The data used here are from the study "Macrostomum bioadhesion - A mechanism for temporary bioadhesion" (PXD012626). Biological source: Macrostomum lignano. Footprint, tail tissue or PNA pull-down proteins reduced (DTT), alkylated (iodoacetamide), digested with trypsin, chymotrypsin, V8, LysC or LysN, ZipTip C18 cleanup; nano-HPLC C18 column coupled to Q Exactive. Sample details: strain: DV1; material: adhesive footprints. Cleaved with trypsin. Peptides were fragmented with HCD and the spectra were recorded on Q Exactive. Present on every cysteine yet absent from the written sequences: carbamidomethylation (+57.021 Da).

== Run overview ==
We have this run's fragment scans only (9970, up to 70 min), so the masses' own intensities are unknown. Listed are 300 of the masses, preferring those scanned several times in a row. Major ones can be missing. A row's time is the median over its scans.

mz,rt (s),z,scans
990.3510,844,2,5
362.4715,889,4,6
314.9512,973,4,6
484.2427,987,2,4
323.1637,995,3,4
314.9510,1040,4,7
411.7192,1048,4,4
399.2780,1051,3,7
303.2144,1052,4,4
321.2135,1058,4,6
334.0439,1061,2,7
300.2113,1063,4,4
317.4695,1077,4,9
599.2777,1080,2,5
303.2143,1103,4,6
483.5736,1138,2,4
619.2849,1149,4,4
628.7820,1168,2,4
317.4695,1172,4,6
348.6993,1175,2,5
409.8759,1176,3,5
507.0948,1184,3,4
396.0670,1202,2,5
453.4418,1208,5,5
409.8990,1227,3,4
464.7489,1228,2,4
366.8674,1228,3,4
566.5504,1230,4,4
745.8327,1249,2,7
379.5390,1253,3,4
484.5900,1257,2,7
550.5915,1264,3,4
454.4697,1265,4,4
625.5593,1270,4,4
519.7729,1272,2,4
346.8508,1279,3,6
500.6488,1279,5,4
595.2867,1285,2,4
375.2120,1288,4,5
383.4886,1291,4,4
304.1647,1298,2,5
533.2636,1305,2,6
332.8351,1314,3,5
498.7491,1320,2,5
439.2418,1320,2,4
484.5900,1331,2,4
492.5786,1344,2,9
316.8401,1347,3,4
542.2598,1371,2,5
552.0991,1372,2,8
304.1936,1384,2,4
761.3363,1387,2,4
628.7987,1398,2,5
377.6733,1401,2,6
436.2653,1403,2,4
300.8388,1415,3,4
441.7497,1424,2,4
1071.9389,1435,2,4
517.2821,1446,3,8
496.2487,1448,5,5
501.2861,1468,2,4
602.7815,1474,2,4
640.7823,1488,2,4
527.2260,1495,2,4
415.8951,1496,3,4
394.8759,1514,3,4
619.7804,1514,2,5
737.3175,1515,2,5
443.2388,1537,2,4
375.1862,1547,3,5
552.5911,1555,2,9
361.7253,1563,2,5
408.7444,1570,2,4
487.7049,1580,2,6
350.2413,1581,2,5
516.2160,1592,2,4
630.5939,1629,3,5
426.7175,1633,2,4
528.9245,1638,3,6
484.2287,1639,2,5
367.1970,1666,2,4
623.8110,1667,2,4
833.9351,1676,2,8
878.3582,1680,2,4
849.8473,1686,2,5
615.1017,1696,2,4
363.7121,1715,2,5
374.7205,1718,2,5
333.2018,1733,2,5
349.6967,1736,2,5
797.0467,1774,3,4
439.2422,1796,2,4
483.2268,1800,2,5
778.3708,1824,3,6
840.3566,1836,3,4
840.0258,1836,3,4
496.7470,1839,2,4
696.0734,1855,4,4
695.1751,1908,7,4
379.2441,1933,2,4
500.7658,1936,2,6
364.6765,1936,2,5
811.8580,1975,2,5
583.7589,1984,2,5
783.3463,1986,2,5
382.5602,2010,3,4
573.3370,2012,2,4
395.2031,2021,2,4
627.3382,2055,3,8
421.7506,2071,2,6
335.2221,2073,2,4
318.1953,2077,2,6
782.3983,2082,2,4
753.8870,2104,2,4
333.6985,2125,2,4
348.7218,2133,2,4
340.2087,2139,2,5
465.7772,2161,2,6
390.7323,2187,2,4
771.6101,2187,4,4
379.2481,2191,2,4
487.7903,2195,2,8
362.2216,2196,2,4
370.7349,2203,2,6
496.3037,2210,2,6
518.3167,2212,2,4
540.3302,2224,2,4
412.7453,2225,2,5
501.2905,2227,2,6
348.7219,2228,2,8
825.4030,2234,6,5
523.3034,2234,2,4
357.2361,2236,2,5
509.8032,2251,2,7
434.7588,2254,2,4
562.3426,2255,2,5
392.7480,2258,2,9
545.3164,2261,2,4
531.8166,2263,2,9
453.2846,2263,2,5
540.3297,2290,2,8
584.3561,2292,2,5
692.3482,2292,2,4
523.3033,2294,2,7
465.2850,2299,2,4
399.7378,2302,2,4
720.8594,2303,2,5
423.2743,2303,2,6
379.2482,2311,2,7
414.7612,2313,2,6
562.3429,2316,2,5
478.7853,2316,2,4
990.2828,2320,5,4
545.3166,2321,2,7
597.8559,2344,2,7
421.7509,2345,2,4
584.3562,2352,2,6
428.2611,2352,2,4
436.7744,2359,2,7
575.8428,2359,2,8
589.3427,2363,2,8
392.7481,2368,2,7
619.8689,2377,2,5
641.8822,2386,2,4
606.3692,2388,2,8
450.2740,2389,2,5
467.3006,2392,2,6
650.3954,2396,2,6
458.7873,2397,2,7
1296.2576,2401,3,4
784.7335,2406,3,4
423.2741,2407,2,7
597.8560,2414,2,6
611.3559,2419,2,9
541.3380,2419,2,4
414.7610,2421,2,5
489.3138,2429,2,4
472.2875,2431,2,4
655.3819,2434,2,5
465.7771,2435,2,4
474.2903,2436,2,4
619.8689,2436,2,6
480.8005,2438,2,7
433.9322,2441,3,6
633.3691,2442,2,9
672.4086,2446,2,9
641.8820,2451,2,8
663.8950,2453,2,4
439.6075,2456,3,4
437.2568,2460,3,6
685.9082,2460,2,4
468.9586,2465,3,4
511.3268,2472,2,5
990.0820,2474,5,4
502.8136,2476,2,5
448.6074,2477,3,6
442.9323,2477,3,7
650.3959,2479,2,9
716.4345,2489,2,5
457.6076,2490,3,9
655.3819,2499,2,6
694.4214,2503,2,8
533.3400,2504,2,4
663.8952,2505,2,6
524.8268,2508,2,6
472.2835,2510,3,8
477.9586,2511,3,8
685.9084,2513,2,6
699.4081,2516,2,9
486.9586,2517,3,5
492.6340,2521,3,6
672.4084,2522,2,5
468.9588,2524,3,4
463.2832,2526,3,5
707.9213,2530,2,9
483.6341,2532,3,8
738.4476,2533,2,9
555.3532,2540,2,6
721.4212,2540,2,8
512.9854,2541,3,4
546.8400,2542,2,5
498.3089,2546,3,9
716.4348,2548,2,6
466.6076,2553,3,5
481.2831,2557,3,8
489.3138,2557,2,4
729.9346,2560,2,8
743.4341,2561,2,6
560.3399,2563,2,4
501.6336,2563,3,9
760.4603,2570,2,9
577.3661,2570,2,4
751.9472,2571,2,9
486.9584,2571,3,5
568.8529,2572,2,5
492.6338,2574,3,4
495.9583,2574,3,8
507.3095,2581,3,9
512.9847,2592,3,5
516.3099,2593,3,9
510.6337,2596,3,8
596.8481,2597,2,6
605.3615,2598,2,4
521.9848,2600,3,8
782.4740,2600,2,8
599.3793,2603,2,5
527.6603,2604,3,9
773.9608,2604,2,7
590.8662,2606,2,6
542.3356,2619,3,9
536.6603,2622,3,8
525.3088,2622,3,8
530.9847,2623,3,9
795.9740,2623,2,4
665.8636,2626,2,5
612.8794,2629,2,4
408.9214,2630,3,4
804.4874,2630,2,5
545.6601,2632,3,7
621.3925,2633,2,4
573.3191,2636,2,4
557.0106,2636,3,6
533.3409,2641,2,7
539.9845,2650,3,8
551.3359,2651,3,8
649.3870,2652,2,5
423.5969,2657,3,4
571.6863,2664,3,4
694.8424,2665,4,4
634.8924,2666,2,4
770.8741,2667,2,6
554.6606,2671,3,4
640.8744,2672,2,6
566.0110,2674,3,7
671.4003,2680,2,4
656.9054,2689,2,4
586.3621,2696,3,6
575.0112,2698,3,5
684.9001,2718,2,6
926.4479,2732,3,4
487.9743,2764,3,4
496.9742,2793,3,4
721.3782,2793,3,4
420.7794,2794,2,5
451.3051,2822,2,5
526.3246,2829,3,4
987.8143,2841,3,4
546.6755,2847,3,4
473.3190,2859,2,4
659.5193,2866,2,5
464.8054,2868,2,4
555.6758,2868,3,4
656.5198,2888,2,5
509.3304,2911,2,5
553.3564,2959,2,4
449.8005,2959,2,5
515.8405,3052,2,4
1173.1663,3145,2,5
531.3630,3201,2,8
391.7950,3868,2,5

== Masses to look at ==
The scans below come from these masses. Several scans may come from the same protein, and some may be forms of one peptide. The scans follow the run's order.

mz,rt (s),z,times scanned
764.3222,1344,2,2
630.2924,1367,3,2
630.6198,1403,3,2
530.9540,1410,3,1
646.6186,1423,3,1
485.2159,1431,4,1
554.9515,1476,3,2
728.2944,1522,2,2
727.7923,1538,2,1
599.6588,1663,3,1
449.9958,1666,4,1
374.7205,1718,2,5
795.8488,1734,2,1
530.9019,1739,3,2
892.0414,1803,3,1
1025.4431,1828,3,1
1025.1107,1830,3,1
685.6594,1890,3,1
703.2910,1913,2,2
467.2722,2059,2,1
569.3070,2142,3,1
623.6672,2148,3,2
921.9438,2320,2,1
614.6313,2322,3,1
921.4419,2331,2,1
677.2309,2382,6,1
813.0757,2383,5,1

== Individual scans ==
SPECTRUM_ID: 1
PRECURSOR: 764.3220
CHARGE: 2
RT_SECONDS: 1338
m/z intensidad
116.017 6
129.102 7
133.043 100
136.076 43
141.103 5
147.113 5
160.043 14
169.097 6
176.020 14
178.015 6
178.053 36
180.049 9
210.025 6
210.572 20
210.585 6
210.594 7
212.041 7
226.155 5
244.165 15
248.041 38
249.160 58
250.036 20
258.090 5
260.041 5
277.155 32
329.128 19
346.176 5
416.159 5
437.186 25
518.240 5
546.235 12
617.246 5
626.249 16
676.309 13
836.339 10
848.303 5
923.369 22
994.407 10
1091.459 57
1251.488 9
Fragment matches: 147.113 is y1 +K | 244.165 is y2 +P | 518.240 is y4 +CN | 676.309 is y6 +GT | 836.339 is y7 +C | 923.369 is y8 +S | 994.407 is y9 +A | 1091.459 is y10 +P | 546.235 is y10 2+ | 1251.488 is y11 +C | 626.249 is y11 2+ | 277.155 is b2 +YL | 437.186 is b3 +C | 129.102 is y1-H2O | 226.155 is y2-H2O | 617.246 is y11-H2O 2+ | 249.160 is a2 | 141.103 is int. PA-CO | 169.097 is int. PA | 258.090 is int. CP | 329.128 is int. CPA | 416.159 is int. CPAS | 133.043 is imm(C(cam)) | 136.076 is imm(Y)
Peptide candidates:
- YLCPASCGTCNPK, probability 99%

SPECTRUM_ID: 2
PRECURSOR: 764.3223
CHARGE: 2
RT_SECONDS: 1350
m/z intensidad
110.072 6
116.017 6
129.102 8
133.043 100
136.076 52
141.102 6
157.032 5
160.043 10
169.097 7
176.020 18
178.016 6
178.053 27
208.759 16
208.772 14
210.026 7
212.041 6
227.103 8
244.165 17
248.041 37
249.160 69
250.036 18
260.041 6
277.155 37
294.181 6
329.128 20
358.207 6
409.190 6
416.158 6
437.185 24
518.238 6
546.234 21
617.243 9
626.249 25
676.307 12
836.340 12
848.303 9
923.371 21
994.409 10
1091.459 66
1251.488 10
Same precursor as scan 1 and at about the same time. The peaks in common include that scan's y6, y7, y8, y9, y10, y10 2+, y11 and y11 2+.
Fragment matches: 244.165 is y2 +PK | 358.207 is y3 +N | 518.238 is y4 +C | 676.307 is y6 +GT | 836.340 is y7 +C | 923.371 is y8 +S | 994.409 is y9 +A | 1091.459 is y10 +P | 546.234 is y10 2+ | 1251.488 is y11 +C | 626.249 is y11 2+ | 277.155 is b2 +YL | 437.185 is b3 +C | 129.102 is y1-H2O | 617.243 is y11-H2O 2+ | 249.160 is a2 | 409.190 is a3 | 141.102 is int. PA-CO | 169.097 is int. PA | 329.128 is int. CPA | 416.158 is int. CPAS | 133.043 is imm(C(cam)) | 136.076 is imm(Y)
Peptide candidates:
- YLCPASCGTCNPK, probability 99%

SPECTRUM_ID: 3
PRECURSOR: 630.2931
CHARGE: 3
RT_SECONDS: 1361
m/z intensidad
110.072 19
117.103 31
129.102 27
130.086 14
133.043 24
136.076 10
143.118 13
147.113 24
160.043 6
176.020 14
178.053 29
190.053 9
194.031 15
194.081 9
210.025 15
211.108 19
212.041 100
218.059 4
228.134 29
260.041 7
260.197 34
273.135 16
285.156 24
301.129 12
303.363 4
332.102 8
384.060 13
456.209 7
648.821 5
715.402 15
Fragment matches: 147.113 is y1 +K | 260.197 is y2 +L | 715.402 is y6 | 228.134 is b2 +VQ | 285.156 is b3 +G | 129.102 is y1-H2O | 130.086 is y1-NH3 | 211.108 is b2-NH3 | 332.102 is int. CGN | 456.209 is int. PKDD | 133.043 is imm(C(cam))
Peptide candidates:
- VQGICGNCNGNPKDDLK, probability 90%

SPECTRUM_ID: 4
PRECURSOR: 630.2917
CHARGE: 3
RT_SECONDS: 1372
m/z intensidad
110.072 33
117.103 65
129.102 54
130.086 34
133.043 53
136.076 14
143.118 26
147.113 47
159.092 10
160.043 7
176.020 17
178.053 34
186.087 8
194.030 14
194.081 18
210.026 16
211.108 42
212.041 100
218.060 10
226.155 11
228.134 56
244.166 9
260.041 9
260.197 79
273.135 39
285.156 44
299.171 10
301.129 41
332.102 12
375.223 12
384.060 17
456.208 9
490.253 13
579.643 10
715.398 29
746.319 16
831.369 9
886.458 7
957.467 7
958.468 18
Same precursor as scan 3 and at about the same time. Shared peaks include that scan's b2, b3, y1, y2 and y6.
Fragment matches: 147.113 is y1 +K | 260.197 is y2 +L | 375.223 is y3 +D | 490.253 is y4 +D | 715.398 is y6 +PK | 886.458 is y8 +GN | 746.319 is y13 2+ | 831.369 is y15 2+ +GI | 228.134 is b2 +VQ | 285.156 is b3 +G | 129.102 is y1-H2O | 130.086 is y1-NH3 | 211.108 is b2-NH3 | 299.171 is int. QGI | 332.102 is int. CGN | 456.208 is int. PKDD | 133.043 is imm(C(cam))
Peptide candidates:
- VQGICGNCNGNPKDDLK, probability 99%

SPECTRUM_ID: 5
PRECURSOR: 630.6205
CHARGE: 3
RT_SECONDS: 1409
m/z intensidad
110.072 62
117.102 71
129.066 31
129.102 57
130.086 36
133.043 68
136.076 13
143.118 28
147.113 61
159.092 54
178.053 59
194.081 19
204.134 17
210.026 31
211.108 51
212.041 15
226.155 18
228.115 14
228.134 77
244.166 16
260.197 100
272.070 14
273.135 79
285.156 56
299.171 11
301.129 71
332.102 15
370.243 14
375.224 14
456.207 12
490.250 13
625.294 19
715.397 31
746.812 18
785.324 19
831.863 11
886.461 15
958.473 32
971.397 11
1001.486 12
Compared with scan 3, this peptide measures about 0.98 Da heavier. Recurring here: that scan's b2, b3, y1, y2 and y6.
Fragment matches: 147.113 is y1 +K | 260.197 is y2 +L | 375.224 is y3 +D | 490.250 is y4 +D | 715.397 is y6 +PK | 886.461 is y8 +GN | 1001.486 is y9 +N(+0.98) | 746.812 is y13 2+ | 831.863 is y15 2+ +GI | 228.134 is b2 +VQ | 285.156 is b3 +G | 129.102 is y1-H2O | 130.086 is y1-NH3 | 211.108 is b2-NH3 | 299.171 is int. QGI | 332.102 is int. CGN | 456.207 is int. PKDD | 133.043 is imm(C(cam))
Peptide candidates:
- VQGICGNCN(+0.98)GNPKDDLK, probability 95%

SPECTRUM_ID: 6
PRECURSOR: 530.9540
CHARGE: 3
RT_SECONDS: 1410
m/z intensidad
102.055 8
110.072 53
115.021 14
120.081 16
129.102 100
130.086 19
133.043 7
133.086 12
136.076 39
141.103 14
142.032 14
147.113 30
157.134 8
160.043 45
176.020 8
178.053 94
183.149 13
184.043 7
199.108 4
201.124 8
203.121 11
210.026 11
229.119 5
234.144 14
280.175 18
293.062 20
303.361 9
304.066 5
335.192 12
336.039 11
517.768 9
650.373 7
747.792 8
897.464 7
Fragment matches: 147.113 is y1 +K | 234.144 is y2 +S | 335.192 is y3 +T | 897.464 is y8 | 517.768 is y9 2+ +H | 129.102 is y1-H2O | 130.086 is y1-NH3 | 102.055 is imm(E) | 110.072 is imm(H) | 136.076 is imm(Y)
Peptide candidates:
- KVESLHYQSIATSK, probability 90%

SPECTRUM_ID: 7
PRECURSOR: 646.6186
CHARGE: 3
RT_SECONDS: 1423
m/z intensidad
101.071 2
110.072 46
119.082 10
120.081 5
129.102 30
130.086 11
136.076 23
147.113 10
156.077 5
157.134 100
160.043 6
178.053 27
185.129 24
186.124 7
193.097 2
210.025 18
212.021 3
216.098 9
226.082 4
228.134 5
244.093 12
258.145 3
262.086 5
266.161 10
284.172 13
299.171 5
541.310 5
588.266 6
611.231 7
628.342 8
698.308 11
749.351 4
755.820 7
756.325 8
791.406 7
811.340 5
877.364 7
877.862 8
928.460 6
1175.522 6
Fragment matches: 147.113 is y1 +K | 284.172 is y2 +H | 541.310 is y5 +GSL | 628.342 is y6 +S | 791.406 is y7 +Y | 928.460 is y8 +H | 1175.522 is y10 +SC | 588.266 is y10 2+ | 698.308 is y12 2+ +GY | 755.820 is y13 2+ +D | 877.364 is y15 2+ +NE | 185.129 is b2 +AL | 299.171 is b3 +N | 129.102 is y1-H2O | 130.086 is y1-NH3 | 266.161 is y2-H2O | 811.340 is y14-H2O 2+ | 157.134 is a2 | 216.098 is int. NE-CO | 226.082 is int. NE-H2O | 228.134 is int. LN | 244.093 is int. NE | 258.145 is int. GSL | 110.072 is imm(H) | 136.076 is imm(Y) | 756.325 is y13 2+ M+1 | 877.862 is y15 2+ M+1
Peptide candidates:
- ALNEDGYSCHYSGSLHK, probability 99%

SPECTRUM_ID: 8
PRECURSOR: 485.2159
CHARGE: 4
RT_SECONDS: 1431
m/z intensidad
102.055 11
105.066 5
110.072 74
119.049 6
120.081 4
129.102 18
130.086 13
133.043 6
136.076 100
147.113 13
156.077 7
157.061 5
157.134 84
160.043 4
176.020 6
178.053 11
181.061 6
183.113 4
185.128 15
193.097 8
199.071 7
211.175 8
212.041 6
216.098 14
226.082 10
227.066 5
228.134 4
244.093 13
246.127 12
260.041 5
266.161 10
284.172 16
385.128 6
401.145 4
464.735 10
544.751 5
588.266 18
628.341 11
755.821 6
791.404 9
The same neutral mass as scan 7, at another charge and at about the same time. The peaks in common include scan 7's b2, y1, y2, y6, y7, y10 2+ and y13 2+.
Fragment matches: 147.113 is y1 +K | 284.172 is y2 +H | 628.341 is y6 | 791.404 is y7 +Y | 464.735 is y8 2+ +H | 544.751 is y9 2+ +C | 588.266 is y10 2+ +S | 755.821 is y13 2+ +DGY | 185.128 is b2 +AL | 129.102 is y1-H2O | 130.086 is y1-NH3 | 266.161 is y2-H2O | 157.134 is a2 | 216.098 is int. NE-CO | 226.082 is int. NE-H2O | 228.134 is int. LN | 244.093 is int. NE | 385.128 is int. SCH | 102.055 is imm(E) | 110.072 is imm(H) | 133.043 is imm(C(cam)) | 136.076 is imm(Y)
Peptide candidates:
- ALNEDGYSCHYSGSLHK, probability 99%

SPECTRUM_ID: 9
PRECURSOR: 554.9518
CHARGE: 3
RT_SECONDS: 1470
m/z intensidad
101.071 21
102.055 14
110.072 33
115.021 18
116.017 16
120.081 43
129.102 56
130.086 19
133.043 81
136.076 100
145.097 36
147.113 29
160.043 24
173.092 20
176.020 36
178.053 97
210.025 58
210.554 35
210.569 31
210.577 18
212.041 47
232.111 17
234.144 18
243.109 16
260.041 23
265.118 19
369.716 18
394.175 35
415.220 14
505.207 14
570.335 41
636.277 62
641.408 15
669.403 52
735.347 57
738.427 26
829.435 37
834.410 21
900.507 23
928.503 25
Fragment matches: 147.113 is y1 +K | 234.144 is y2 +S | 394.175 is y3 +C | 636.277 is y5 +NQ | 735.347 is y6 +V | 834.410 is y7 +V | 173.092 is b2 +TA | 570.335 is b6 | 669.403 is b7 +V | 829.435 is b8 +C | 415.220 is b8 2+ | 928.503 is b9 +V | 129.102 is y1-H2O | 130.086 is y1-NH3 | 505.207 is y4-NH3 | 145.097 is a2 | 641.408 is a7 | 900.507 is a9 | 101.071 is imm(Q) | 133.043 is imm(C(cam))
Peptide candidates:
- TAVRAAVCVVNQCSK, probability 99%

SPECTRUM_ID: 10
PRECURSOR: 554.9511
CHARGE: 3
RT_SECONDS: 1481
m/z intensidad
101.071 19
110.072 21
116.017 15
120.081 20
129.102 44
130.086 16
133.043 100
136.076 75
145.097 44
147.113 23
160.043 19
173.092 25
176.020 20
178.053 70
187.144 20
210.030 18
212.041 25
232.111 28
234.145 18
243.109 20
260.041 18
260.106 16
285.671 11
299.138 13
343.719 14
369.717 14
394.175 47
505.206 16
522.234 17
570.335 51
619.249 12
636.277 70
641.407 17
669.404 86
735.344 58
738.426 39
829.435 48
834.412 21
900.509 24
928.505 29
The same precursor as scan 9 and at about the same time. Shared peaks include that scan's b8, b9, y1, y2, y3, y5, y6 and y7.
Fragment matches: 147.113 is y1 +K | 234.145 is y2 +S | 394.175 is y3 +C | 522.234 is y4 +Q | 636.277 is y5 +N | 735.344 is y6 +V | 834.412 is y7 +V | 173.092 is b2 +TA | 570.335 is b6 | 285.671 is b6 2+ | 669.404 is b7 +V | 829.435 is b8 +C | 928.505 is b9 +V | 129.102 is y1-H2O | 130.086 is y1-NH3 | 505.206 is y4-NH3 | 619.249 is y5-NH3 | 145.097 is a2 | 641.407 is a7 | 900.509 is a9 | 232.111 is int. VC-CO | 243.109 is int. NQ | 260.106 is int. VC | 101.071 is imm(Q) | 133.043 is imm(C(cam))
Peptide candidates:
- TAVRAAVCVVNQCSK, probability 99%

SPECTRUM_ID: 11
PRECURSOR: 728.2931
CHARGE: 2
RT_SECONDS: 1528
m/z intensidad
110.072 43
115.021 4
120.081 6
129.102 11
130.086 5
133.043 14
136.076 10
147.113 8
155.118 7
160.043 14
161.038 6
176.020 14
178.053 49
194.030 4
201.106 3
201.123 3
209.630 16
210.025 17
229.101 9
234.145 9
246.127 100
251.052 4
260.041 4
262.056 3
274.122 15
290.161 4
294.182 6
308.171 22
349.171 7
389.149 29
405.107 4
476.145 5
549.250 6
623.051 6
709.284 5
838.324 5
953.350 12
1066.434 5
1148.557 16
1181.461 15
Fragment matches: 147.113 is y1 +K | 234.145 is y2 +S | 349.171 is y3 +D | 549.250 is y5 +AE | 709.284 is y6 +C | 838.324 is y7 +E | 953.350 is y8 +D | 1066.434 is y9 +I | 1181.461 is y10 +D | 274.122 is b2 +CI | 389.149 is b3 +D | 129.102 is y1-H2O | 130.086 is y1-NH3 | 133.043 is a1 | 246.127 is a2 | 405.107 is int. DEC | 476.145 is int. DECA
Peptide candidates:
- CIDIDECAEDSK selected as M+1, probability 99%

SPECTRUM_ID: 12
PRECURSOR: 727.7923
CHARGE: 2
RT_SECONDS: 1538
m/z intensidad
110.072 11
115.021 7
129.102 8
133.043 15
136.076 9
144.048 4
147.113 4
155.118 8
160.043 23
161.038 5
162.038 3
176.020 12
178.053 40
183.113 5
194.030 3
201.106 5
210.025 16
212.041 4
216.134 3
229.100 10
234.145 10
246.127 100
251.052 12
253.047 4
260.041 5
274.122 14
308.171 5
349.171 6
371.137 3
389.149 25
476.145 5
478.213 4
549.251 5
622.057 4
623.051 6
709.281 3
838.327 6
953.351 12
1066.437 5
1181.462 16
Fragment matches: 147.113 is y1 +K | 234.145 is y2 +S | 349.171 is y3 +D | 478.213 is y4 +E | 549.251 is y5 +A | 709.281 is y6 +C | 838.327 is y7 +E | 953.351 is y8 +D | 1066.437 is y9 +I | 1181.462 is y10 +D | 274.122 is b2 +CI | 389.149 is b3 +D | 129.102 is y1-H2O | 216.134 is y2-H2O | 371.137 is b3-H2O | 133.043 is a1 | 246.127 is a2 | 476.145 is int. DECA
Peptide candidates:
- CIDIDECAEDSK, probability 99%

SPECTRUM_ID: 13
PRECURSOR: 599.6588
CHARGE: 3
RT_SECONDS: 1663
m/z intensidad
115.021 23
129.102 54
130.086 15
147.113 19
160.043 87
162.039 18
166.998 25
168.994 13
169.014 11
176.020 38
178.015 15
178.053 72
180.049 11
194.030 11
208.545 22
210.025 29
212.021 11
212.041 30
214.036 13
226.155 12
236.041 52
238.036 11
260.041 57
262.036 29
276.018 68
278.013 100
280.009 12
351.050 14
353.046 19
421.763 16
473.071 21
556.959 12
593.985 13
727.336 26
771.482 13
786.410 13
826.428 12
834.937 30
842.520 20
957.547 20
Fragment matches: 147.113 is y1 +K | 771.482 is y7 | 842.520 is y8 +A | 421.763 is y8 2+ | 957.547 is y9 +D | 786.410 is y16 2+ | 834.937 is y17 2+ +P | 556.959 is y17 3+ | 226.155 is b2 +KP | 727.336 is b8 | 129.102 is y1-H2O | 130.086 is y1-NH3 | 826.428 is y17-NH3 2+ | 593.985 is parent-NH3 3+
Peptide candidates:
- KPGGSADNLDAALRVANK, probability 90%

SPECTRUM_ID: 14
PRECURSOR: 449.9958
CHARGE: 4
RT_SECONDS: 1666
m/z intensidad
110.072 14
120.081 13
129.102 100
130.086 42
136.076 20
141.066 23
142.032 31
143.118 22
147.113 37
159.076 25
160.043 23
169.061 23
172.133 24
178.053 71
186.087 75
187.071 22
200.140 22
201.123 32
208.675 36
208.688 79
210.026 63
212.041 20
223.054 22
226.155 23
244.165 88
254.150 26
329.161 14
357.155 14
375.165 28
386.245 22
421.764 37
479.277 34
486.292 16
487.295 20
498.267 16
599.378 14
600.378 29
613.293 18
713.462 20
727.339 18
Same neutral mass as scan 13, at another charge and at about the same time. The peaks in common include that scan's b2, b8, y1 and y8 2+.
Fragment matches: 147.113 is y1 +K | 386.245 is y7 2+ | 421.764 is y8 2+ +A | 479.277 is y9 2+ +D | 226.155 is b2 +KP | 498.267 is b6 | 613.293 is b7 +D | 727.339 is b8 +N | 129.102 is y1-H2O | 130.086 is y1-NH3
Peptide candidates:
- KPGGSADNLDAALRVANK, probability 90%

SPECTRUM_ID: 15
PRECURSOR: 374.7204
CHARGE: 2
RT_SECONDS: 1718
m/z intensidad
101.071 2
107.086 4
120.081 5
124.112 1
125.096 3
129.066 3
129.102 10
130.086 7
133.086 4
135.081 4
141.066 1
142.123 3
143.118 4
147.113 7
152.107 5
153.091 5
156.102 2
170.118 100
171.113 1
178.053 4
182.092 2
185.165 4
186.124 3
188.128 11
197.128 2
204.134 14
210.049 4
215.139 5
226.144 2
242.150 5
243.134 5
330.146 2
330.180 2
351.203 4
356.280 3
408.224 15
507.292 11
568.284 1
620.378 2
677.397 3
Fragment matches: 147.113 is y1 +K | 204.134 is y2 +G | 351.203 is y3 +F | 408.224 is y4 +G | 507.292 is y5 +V | 620.378 is y6 +L | 677.397 is y7 +G | 129.066 is b2 +AG | 242.150 is b3 +L | 129.102 is y1-H2O | 130.086 is y1-NH3 | 186.124 is y2-H2O | 101.071 is a2 | 120.081 is imm(F)
Peptide candidates:
- AGLVGFGK, probability 99%

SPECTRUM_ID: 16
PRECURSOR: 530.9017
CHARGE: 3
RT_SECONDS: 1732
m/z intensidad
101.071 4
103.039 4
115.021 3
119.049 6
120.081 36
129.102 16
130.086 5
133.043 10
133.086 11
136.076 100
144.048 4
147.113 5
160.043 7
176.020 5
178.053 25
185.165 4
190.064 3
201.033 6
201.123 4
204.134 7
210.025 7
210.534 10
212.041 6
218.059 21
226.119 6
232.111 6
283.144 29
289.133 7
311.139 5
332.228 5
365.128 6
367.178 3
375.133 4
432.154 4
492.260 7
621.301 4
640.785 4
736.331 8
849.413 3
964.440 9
Fragment matches: 147.113 is y1 +K | 204.134 is y2 +G | 332.228 is y3 +K | 492.260 is y4 +C | 621.301 is y5 +E | 736.331 is y6 +D | 849.413 is y7 +I | 964.440 is y8 +D | 640.785 is y11 2+ +GCV | 311.139 is b2 +YF | 129.102 is y1-H2O | 130.086 is y1-NH3 | 283.144 is a2 | 190.064 is int. GC-CO | 218.059 is int. GC | 289.133 is int. CK | 365.128 is int. FGC | 375.133 is int. CVD | 432.154 is int. GCVD | 120.081 is imm(F) | 133.043 is imm(C(cam)) | 136.076 is imm(Y)
Peptide candidates:
- YFGCVDIDECKGK, probability 99%

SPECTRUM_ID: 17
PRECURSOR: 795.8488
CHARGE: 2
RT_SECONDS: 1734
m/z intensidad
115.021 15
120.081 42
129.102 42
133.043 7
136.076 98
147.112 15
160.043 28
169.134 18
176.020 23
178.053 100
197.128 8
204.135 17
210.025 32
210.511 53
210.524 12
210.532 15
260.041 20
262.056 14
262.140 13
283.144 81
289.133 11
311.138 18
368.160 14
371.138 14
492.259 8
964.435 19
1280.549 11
Same neutral mass as scan 16, at another charge and at about the same time. Recurring here: scan 16's b2, y1, y2, y4 and y8.
Fragment matches: 147.112 is y1 +K | 204.135 is y2 +G | 492.259 is y4 +CK | 964.435 is y8 | 1280.549 is y11 +GCV | 311.138 is b2 +YF | 368.160 is b3 +G | 129.102 is y1-H2O | 283.144 is a2 | 289.133 is int. CK | 120.081 is imm(F) | 133.043 is imm(C(cam)) | 136.076 is imm(Y)
Peptide candidates:
- YFGCVDIDECKGK, probability 99%

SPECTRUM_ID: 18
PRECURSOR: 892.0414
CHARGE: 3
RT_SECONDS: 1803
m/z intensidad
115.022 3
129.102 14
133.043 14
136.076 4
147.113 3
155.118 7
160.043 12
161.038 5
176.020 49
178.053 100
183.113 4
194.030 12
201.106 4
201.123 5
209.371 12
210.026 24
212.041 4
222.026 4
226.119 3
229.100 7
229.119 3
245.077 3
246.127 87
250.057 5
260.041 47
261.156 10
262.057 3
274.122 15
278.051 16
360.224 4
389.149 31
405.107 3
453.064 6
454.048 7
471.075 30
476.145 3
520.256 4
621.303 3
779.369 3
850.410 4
Relative to scan 12, this peptide measures about 1219.53 Da heavier. Recurring here: scan 12's b2, b3 and y1.
Fragment matches: 147.113 is y1 +K | 261.156 is y2 +N | 360.224 is y3 +V | 520.256 is y4 +C | 621.303 is y5 +T | 779.369 is y7 +SA | 850.410 is y8 +A | 274.122 is b2 +CI | 389.149 is b3 +D | 129.102 is y1-H2O | 133.043 is a1 | 246.127 is a2 | 405.107 is int. DEC | 476.145 is int. DECA
Peptide candidates:
- CIDIDECAEDSKLCDASATCVNK, probability 90%

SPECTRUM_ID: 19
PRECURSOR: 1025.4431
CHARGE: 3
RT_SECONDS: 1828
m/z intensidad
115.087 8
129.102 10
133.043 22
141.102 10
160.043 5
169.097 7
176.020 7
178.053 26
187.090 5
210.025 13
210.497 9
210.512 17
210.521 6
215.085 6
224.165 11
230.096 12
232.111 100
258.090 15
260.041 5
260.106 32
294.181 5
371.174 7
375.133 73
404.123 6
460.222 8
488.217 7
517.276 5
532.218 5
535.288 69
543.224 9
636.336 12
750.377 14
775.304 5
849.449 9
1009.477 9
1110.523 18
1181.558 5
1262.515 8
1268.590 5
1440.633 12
Fragment matches: 294.181 is y2 +FK | 535.288 is y5 +PGS | 636.336 is y6 +T | 750.377 is y7 +N | 849.449 is y8 +V | 1009.477 is y9 +C | 1110.523 is y10 +T | 1181.558 is y11 +A | 1268.590 is y12 +S | 1440.633 is y14 +GD | 260.106 is b2 +CV | 375.133 is b3 +D | 488.217 is b4 +I | 1262.515 is b10 | 129.102 is y1-H2O | 517.276 is y5-H2O | 133.043 is a1 | 232.111 is a2 | 460.222 is a4 | 230.096 is int. PC-CO | 258.090 is int. PC | 371.174 is int. PCL | 404.123 is int. NEC | 532.218 is int. NECK | 543.224 is int. PCLGD
Peptide candidates:
- CVDINECKENPCLGDSATCVNTPGSFK selected as M+2, probability 99%

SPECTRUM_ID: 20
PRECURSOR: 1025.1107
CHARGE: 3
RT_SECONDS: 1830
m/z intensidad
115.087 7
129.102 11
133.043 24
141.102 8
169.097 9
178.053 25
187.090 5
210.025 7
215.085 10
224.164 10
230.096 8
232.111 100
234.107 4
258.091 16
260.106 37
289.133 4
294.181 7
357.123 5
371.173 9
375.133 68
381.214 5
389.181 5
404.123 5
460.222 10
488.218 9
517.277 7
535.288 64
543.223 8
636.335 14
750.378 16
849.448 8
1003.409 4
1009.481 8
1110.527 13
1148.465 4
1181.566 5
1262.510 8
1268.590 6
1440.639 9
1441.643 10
Fragment matches: 294.181 is y2 +FK | 381.214 is y3 +S | 535.288 is y5 +PG | 636.335 is y6 +T | 750.378 is y7 +N | 849.448 is y8 +V | 1009.481 is y9 +C | 1110.527 is y10 +T | 1181.566 is y11 +A | 1268.590 is y12 +S | 1440.639 is y14 +GD | 260.106 is b2 +CV | 375.133 is b3 +D | 488.218 is b4 +I | 1148.465 is b9 | 1262.510 is b10 +N | 129.102 is y1-H2O | 517.277 is y5-H2O | 357.123 is b3-H2O | 133.043 is a1 | 232.111 is a2 | 460.222 is a4 | 230.096 is int. PC-CO | 258.091 is int. PC | 289.133 is int. CK | 371.173 is int. PCL | 389.181 is int. PGSF | 404.123 is int. NEC | 543.223 is int. PCLGD | 1441.643 is y14 M+1
Peptide candidates:
- CVDINECKENPCLGDSATCVNTPGSFK selected as M+1, probability 99%

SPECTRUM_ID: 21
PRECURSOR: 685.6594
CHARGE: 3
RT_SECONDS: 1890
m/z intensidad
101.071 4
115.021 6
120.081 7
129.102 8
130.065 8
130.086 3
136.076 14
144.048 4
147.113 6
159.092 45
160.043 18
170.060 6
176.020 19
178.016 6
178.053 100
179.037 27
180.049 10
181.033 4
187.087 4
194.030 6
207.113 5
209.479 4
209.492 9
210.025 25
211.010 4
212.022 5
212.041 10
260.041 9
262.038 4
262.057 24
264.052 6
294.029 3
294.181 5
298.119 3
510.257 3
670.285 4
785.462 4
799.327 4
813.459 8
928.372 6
Fragment matches: 147.113 is y1 +K | 294.181 is y2 +F | 510.257 is y4 +SE | 670.285 is y5 +C | 799.327 is y6 +E | 928.372 is y7 +E | 813.459 is b8 | 129.102 is y1-H2O | 130.086 is y1-NH3 | 101.071 is a1 | 785.462 is a8 | 120.081 is imm(F) | 159.092 is imm(W)
Peptide candidates:
- QLRAVGSTWQEECSEFK, probability 90%

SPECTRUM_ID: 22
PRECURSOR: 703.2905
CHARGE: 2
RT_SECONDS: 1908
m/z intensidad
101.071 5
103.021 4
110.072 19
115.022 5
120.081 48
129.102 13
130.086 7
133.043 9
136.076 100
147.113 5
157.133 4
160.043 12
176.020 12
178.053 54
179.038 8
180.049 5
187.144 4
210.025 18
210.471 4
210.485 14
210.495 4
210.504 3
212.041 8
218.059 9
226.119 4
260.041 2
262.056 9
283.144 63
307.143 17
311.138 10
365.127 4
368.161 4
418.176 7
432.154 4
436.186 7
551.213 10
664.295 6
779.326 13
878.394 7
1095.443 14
Against scan 17, this peptide measures about 185.12 Da lighter. Recurring here: scan 17's b2, b3 and y1. Moved by the same mass: scan 17's y4 to 307.143 (y2 here), y8 to 779.326 (y6 here), y11 to 1095.443 (y9 here).
Fragment matches: 147.113 is y1 +K | 307.143 is y2 +C | 436.186 is y3 +E | 551.213 is y4 +D | 664.295 is y5 +I | 779.326 is y6 +D | 878.394 is y7 +V | 1095.443 is y9 +GC | 311.138 is b2 +YF | 368.161 is b3 +G | 129.102 is y1-H2O | 130.086 is y1-NH3 | 418.176 is y3-H2O | 283.144 is a2 | 218.059 is int. GC | 365.127 is int. FGC | 432.154 is int. GCVD | 120.081 is imm(F) | 133.043 is imm(C(cam)) | 136.076 is imm(Y)
Peptide candidates:
- YFGCVDIDECK, probability 99%

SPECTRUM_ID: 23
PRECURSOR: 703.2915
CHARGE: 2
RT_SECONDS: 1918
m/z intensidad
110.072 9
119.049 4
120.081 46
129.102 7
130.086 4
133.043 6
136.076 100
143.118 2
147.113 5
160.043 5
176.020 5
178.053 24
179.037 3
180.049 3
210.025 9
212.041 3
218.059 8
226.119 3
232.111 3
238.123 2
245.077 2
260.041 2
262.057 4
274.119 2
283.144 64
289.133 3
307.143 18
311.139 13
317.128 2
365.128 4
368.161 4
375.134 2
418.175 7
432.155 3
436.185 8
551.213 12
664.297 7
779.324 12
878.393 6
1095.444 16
The same precursor as scan 22 and at about the same time. The peaks in common include that scan's y1, y2, y3, y4, y5, y6, y7 and y9.
Fragment matches: 147.113 is y1 +K | 307.143 is y2 +C | 436.185 is y3 +E | 551.213 is y4 +D | 664.297 is y5 +I | 779.324 is y6 +D | 878.393 is y7 +V | 1095.444 is y9 +GC | 311.139 is b2 +YF | 368.161 is b3 +G | 129.102 is y1-H2O | 130.086 is y1-NH3 | 289.133 is y2-H2O | 418.175 is y3-H2O | 283.144 is a2 | 218.059 is int. GC | 245.077 is int. DE | 317.128 is int. GCV | 365.128 is int. FGC | 375.134 is int. CVD | 432.155 is int. GCVD | 120.081 is imm(F) | 133.043 is imm(C(cam)) | 136.076 is imm(Y)
Peptide candidates:
- YFGCVDIDECK, probability 99%

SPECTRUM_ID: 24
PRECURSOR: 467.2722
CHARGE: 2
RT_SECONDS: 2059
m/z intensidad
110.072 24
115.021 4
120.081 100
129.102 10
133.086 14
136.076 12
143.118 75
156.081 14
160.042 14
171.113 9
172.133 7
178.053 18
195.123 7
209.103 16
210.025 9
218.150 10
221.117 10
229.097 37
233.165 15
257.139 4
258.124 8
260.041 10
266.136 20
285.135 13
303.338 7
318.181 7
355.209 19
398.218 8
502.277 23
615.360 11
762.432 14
Fragment matches: 218.150 is y2 +AK | 355.209 is y3 +H | 502.277 is y4 +F | 615.360 is y5 +L | 762.432 is y6 +F | 171.113 is b2 +GL | 318.181 is b3 +F | 129.102 is y1-H2O | 143.118 is a2 | 209.103 is int. HA | 257.139 is int. FH-CO | 285.135 is int. FH | 398.218 is int. LFH | 110.072 is imm(H) | 120.081 is imm(F)
Peptide candidates:
- GLFLFHAK selected as M+1, probability 99%

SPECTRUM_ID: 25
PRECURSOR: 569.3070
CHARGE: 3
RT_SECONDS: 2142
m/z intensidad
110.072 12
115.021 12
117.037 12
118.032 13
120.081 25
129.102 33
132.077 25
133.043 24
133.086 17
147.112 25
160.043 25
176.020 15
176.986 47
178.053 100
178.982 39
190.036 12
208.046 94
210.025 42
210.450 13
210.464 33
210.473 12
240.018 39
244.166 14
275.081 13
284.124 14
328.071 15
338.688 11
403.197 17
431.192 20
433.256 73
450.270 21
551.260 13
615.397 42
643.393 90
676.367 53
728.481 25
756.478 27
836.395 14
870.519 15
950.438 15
Fragment matches: 147.112 is y1 +K | 450.270 is y4 +GFV | 676.367 is y6 +PE | 338.688 is y6 2+ | 836.395 is y7 +C | 950.438 is y8 +N | 433.256 is b3 +RIY | 643.393 is b5 +PL | 756.478 is b6 +I | 870.519 is b7 +N | 129.102 is y1-H2O | 615.397 is a5 | 728.481 is a6 | 284.124 is int. PEG | 431.192 is int. PEGF | 120.081 is imm(F) | 133.043 is imm(C(cam))
Peptide candidates:
- RIYPLINCPEGFVK, probability 99%

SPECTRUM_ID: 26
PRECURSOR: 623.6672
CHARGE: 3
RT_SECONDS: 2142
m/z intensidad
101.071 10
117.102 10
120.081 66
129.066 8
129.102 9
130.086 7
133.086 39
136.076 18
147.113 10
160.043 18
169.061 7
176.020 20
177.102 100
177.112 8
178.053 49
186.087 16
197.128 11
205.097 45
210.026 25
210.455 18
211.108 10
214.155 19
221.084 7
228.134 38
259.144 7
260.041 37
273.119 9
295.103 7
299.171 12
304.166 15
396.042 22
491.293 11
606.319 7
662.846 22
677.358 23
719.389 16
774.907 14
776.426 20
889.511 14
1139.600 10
Fragment matches: 147.113 is y1 +K | 491.293 is y4 +RST | 606.319 is y5 +D | 677.358 is y6 +A | 776.426 is y7 +V | 889.511 is y8 +L | 1139.600 is y10 +SY | 662.846 is y12 2+ +GQ | 719.389 is y13 2+ +I | 205.097 is b2 +GF | 304.166 is b3 +V | 129.102 is y1-H2O | 130.086 is y1-NH3 | 774.907 is y14-NH3 2+ | 177.102 is a2 | 186.087 is int. GQ | 228.134 is int. VQ | 273.119 is int. GQS | 299.171 is int. QIG | 101.071 is imm(Q) | 120.081 is imm(F) | 136.076 is imm(Y)
Peptide candidates:
- GFVQIGQSYLVADRSTK, probability 99%

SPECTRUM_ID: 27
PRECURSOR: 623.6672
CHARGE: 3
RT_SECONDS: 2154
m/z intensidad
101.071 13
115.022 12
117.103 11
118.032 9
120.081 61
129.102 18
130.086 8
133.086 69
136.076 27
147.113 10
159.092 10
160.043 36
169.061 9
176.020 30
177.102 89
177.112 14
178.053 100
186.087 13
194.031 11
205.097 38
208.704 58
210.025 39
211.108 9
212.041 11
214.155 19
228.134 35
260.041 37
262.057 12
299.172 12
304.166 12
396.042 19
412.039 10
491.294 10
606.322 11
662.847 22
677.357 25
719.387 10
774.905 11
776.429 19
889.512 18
The same precursor as scan 26 and at about the same time. The peaks in common include scan 26's y1, y4, y5, y6, y7, y8, y12 2+ and y13 2+.
Fragment matches: 147.113 is y1 +K | 491.294 is y4 +RST | 606.322 is y5 +D | 677.357 is y6 +A | 776.429 is y7 +V | 889.512 is y8 +L | 662.847 is y12 2+ | 719.387 is y13 2+ +I | 205.097 is b2 +GF | 304.166 is b3 +V | 129.102 is y1-H2O | 130.086 is y1-NH3 | 159.092 is y3-H2O 2+ | 774.905 is y14-NH3 2+ | 177.102 is a2 | 299.172 is int. QIG | 101.071 is imm(Q) | 120.081 is imm(F) | 136.076 is imm(Y)
Peptide candidates:
- GFVQIGQSYLVADRSTK, probability 99%

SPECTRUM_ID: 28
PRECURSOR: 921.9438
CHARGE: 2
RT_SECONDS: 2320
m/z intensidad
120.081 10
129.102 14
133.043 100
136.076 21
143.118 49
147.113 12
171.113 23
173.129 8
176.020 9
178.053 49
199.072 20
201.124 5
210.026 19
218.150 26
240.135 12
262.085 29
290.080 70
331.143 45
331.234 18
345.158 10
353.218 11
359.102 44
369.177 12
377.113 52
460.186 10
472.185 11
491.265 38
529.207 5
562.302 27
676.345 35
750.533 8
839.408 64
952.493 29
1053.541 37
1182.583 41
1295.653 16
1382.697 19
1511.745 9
Fragment matches: 147.113 is y1 +K | 218.150 is y2 +A | 331.234 is y3 +L | 491.265 is y4 +C | 562.302 is y5 +A | 676.345 is y6 +N | 839.408 is y7 +Y | 952.493 is y8 +L | 1053.541 is y9 +T | 1182.583 is y10 +E | 1382.697 is y12 +SL | 1511.745 is y13 +E | 171.113 is b2 +AV | 331.143 is b3 +C | 460.186 is b4 +E | 129.102 is y1-H2O | 201.124 is y2-NH3 | 529.207 is b5-H2O | 143.118 is a2 | 262.085 is int. CE-CO | 290.080 is int. CE | 345.158 is int. ACL | 359.102 is int. CES-H2O | 377.113 is int. CES | 133.043 is imm(C(cam)) | 136.076 is imm(Y)
Peptide candidates:
- AVCESLETLYNACLAK selected as M+1, probability 99%

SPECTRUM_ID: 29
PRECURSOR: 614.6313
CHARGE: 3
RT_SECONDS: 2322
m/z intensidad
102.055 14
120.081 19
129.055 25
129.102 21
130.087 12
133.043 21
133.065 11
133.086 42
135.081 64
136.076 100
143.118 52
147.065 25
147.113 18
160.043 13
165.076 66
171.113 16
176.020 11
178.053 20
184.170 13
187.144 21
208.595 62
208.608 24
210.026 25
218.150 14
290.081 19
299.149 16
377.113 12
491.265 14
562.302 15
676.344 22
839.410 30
Fragment matches: 147.113 is y1 +K | 218.150 is y2 +A | 491.265 is y4 +CL | 562.302 is y5 +A | 676.344 is y6 +N | 839.410 is y7 +Y | 171.113 is b2 +AV | 129.102 is y1-H2O | 130.087 is y1-NH3 | 143.118 is a2 | 377.113 is int. CES | 102.055 is imm(E) | 133.043 is imm(C(cam)) | 136.076 is imm(Y)
Peptide candidates:
- AVCESLETLYNACLAK, probability 90%

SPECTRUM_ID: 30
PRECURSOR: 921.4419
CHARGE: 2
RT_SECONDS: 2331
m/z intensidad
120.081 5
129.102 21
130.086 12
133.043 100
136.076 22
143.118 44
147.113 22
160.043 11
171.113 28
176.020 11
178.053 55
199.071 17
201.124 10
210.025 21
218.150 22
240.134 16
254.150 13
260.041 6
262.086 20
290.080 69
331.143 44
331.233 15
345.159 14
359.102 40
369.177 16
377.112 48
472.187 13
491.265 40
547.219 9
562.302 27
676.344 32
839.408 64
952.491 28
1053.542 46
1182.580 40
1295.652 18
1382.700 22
Same neutral mass as scan 29, in a different charge state and at about the same time. The peaks in common include that scan's b2, y1, y2, y4, y5, y6 and y7.
Fragment matches: 147.113 is y1 +K | 218.150 is y2 +A | 331.233 is y3 +L | 491.265 is y4 +C | 562.302 is y5 +A | 676.344 is y6 +N | 839.408 is y7 +Y | 952.491 is y8 +L | 1053.542 is y9 +T | 1182.580 is y10 +E | 1382.700 is y12 +SL | 171.113 is b2 +AV | 331.143 is b3 +C | 547.219 is b5 +ES | 129.102 is y1-H2O | 130.086 is y1-NH3 | 201.124 is y2-NH3 | 143.118 is a2 | 262.086 is int. CE-CO | 290.080 is int. CE | 345.159 is int. ACL | 359.102 is int. CES-H2O | 377.112 is int. CES | 133.043 is imm(C(cam)) | 136.076 is imm(Y)
Peptide candidates:
- AVCESLETLYNACLAK, probability 99%

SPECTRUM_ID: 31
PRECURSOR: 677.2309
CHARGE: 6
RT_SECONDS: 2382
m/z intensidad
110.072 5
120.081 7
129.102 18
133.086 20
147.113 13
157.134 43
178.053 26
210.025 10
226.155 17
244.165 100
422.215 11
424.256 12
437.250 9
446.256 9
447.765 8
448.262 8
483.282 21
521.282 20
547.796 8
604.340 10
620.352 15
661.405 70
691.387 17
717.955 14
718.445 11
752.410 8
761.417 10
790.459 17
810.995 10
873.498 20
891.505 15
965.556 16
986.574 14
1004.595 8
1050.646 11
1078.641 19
Fragment matches: 147.113 is y1 +K | 244.165 is y2 +P | 661.405 is y12 2+ | 810.995 is y15 2+ +SVI | 986.574 is y29 3+ | 422.215 is b4 | 521.282 is b5 +V | 620.352 is b6 +V | 691.387 is b7 +A | 790.459 is b8 +V | 891.505 is b9 +T | 446.256 is b9 2+ | 1004.595 is b10 +L | 129.102 is y1-H2O | 226.155 is y2-H2O | 873.498 is b9-H2O | 437.250 is b9-H2O 2+ | 424.256 is int. PPTK | 110.072 is imm(H)
Peptide candidates:
- ANVHVVAVTLPPTKPGKTDTAIGGLSVIPARVPPYLAIPK, probability 90%

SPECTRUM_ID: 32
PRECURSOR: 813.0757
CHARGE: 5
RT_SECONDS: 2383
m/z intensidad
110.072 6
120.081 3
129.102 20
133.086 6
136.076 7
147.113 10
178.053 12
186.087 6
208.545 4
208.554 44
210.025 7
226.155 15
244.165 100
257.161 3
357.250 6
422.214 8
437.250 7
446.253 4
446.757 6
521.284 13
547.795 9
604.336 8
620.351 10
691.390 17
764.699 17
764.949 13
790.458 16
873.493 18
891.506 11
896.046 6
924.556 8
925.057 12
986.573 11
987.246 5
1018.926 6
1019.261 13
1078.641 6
Fragment matches: 147.113 is y1 +K | 244.165 is y2 +P | 357.250 is y3 +I | 896.046 is y17 2+ | 924.556 is y18 2+ +G | 986.573 is y29 3+ | 1018.926 is y30 3+ +P | 186.087 is b2 +AN | 422.214 is b4 +VH | 521.284 is b5 +V | 620.351 is b6 +V | 691.390 is b7 +A | 790.458 is b8 +V | 891.506 is b9 +T | 446.253 is b9 2+ | 129.102 is y1-H2O | 226.155 is y2-H2O | 873.493 is b9-H2O | 437.250 is b9-H2O 2+ | 257.161 is a3 | 110.072 is imm(H) | 136.076 is imm(Y) | 446.757 is b9 2+ M+1 | 925.057 is y18 2+ M+1 | 1019.261 is y30 3+ M+1
Peptide candidates:
- ANVHVVAVTLPPTKPGKTDTAIGGLSVIPARVPPYLAIPK selected as M+3, probability 90%

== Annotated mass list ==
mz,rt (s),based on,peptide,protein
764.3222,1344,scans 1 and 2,YLCPASCGTCNPK,SUEL-type lectin domain-containing protein (A0A1I8JL43)
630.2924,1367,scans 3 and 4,VQGICGNCNGNPKDDLK,SUEL-type lectin domain-containing protein (A0A1I8JL43)
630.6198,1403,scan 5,VQGICGNCN(+0.98)GNPKDDLK,SUEL-type lectin domain-containing protein (A0A1I8JL43)
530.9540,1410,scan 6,KVESLHYQSIATSK,SUEL-type lectin domain-containing protein (A0A1I8JL43)
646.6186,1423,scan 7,ALNEDGYSCHYSGSLHK,SUEL-type lectin domain-containing protein (A0A1I8JL43)
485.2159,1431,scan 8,ALNEDGYSCHYSGSLHK,SUEL-type lectin domain-containing protein (A0A1I8JL43)
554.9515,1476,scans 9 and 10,TAVRAAVCVVNQCSK,SUEL-type lectin domain-containing protein (A0A1I8JL43)
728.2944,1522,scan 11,CIDIDECAEDSK selected as M+1,SUEL-type lectin domain-containing protein (A0A1I8JL43)
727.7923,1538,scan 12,CIDIDECAEDSK,SUEL-type lectin domain-containing protein (A0A1I8JL43)
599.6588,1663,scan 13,KPGGSADNLDAALRVANK,SUEL-type lectin domain-containing protein (A0A1I8JL43)
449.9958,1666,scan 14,KPGGSADNLDAALRVANK,SUEL-type lectin domain-containing protein (A0A1I8JL43)
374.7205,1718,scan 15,AGLVGFGK,SUEL-type lectin domain-containing protein (A0A1I8JL43)
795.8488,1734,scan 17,YFGCVDIDECKGK,SUEL-type lectin domain-containing protein (A0A1I8JL43)
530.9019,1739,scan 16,YFGCVDIDECKGK,SUEL-type lectin domain-containing protein (A0A1I8JL43)
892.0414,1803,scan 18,CIDIDECAEDSKLCDASATCVNK,SUEL-type lectin domain-containing protein (A0A1I8JL43)
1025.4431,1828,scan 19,CVDINECKENPCLGDSATCVNTPGSFK selected as M+2,SUEL-type lectin domain-containing protein (A0A1I8JL43)
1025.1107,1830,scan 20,CVDINECKENPCLGDSATCVNTPGSFK selected as M+1,SUEL-type lectin domain-containing protein (A0A1I8JL43)
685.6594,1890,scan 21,QLRAVGSTWQEECSEFK,SUEL-type lectin domain-containing protein (A0A1I8JL43)
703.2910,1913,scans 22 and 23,YFGCVDIDECK,SUEL-type lectin domain-containing protein (A0A1I8JL43)
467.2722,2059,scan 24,GLFLFHAK selected as M+1,SUEL-type lectin domain-containing protein (A0A1I8JL43)
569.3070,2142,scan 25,RIYPLINCPEGFVK,SUEL-type lectin domain-containing protein (A0A1I8JL43)
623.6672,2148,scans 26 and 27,GFVQIGQSYLVADRSTK,SUEL-type lectin domain-containing protein (A0A1I8JL43)
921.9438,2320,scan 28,AVCESLETLYNACLAK selected as M+1,SUEL-type lectin domain-containing protein (A0A1I8JL43)
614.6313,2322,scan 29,AVCESLETLYNACLAK,SUEL-type lectin domain-containing protein (A0A1I8JL43)
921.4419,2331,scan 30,AVCESLETLYNACLAK,SUEL-type lectin domain-containing protein (A0A1I8JL43)
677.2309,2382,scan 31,ANVHVVAVTLPPTKPGKTDTAIGGLSVIPARVPPYLAIPK,SUEL-type lectin domain-containing protein (A0A1I8JL43)
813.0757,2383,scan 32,ANVHVVAVTLPPTKPGKTDTAIGGLSVIPARVPPYLAIPK selected as M+3,SUEL-type lectin domain-containing protein (A0A1I8JL43)

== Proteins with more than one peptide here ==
- Scans 1, 2, 3, 4, 5, 6, 7, 8, 9, 10, 11, 12, 13, 14, 15, 16, 17, 18, 19, 20, 21, 22, 23, 24, 25, 26, 27, 28, 29, 30, 31 and 32: 18 peptides of SUEL-type lectin domain-containing protein (A0A1I8JL43). These scans cover residues 611-625, 1904-1911, 2200-2207, 2396-2408, 2554-2570, 2584-2600, 2672-2687, 2799-2816, 2859-2898, 2989-3015, 3027-3039, 3112-3134, 3313-3326, 3347-3363, 3417-3430 and 3532-3548 of its 4266 residues.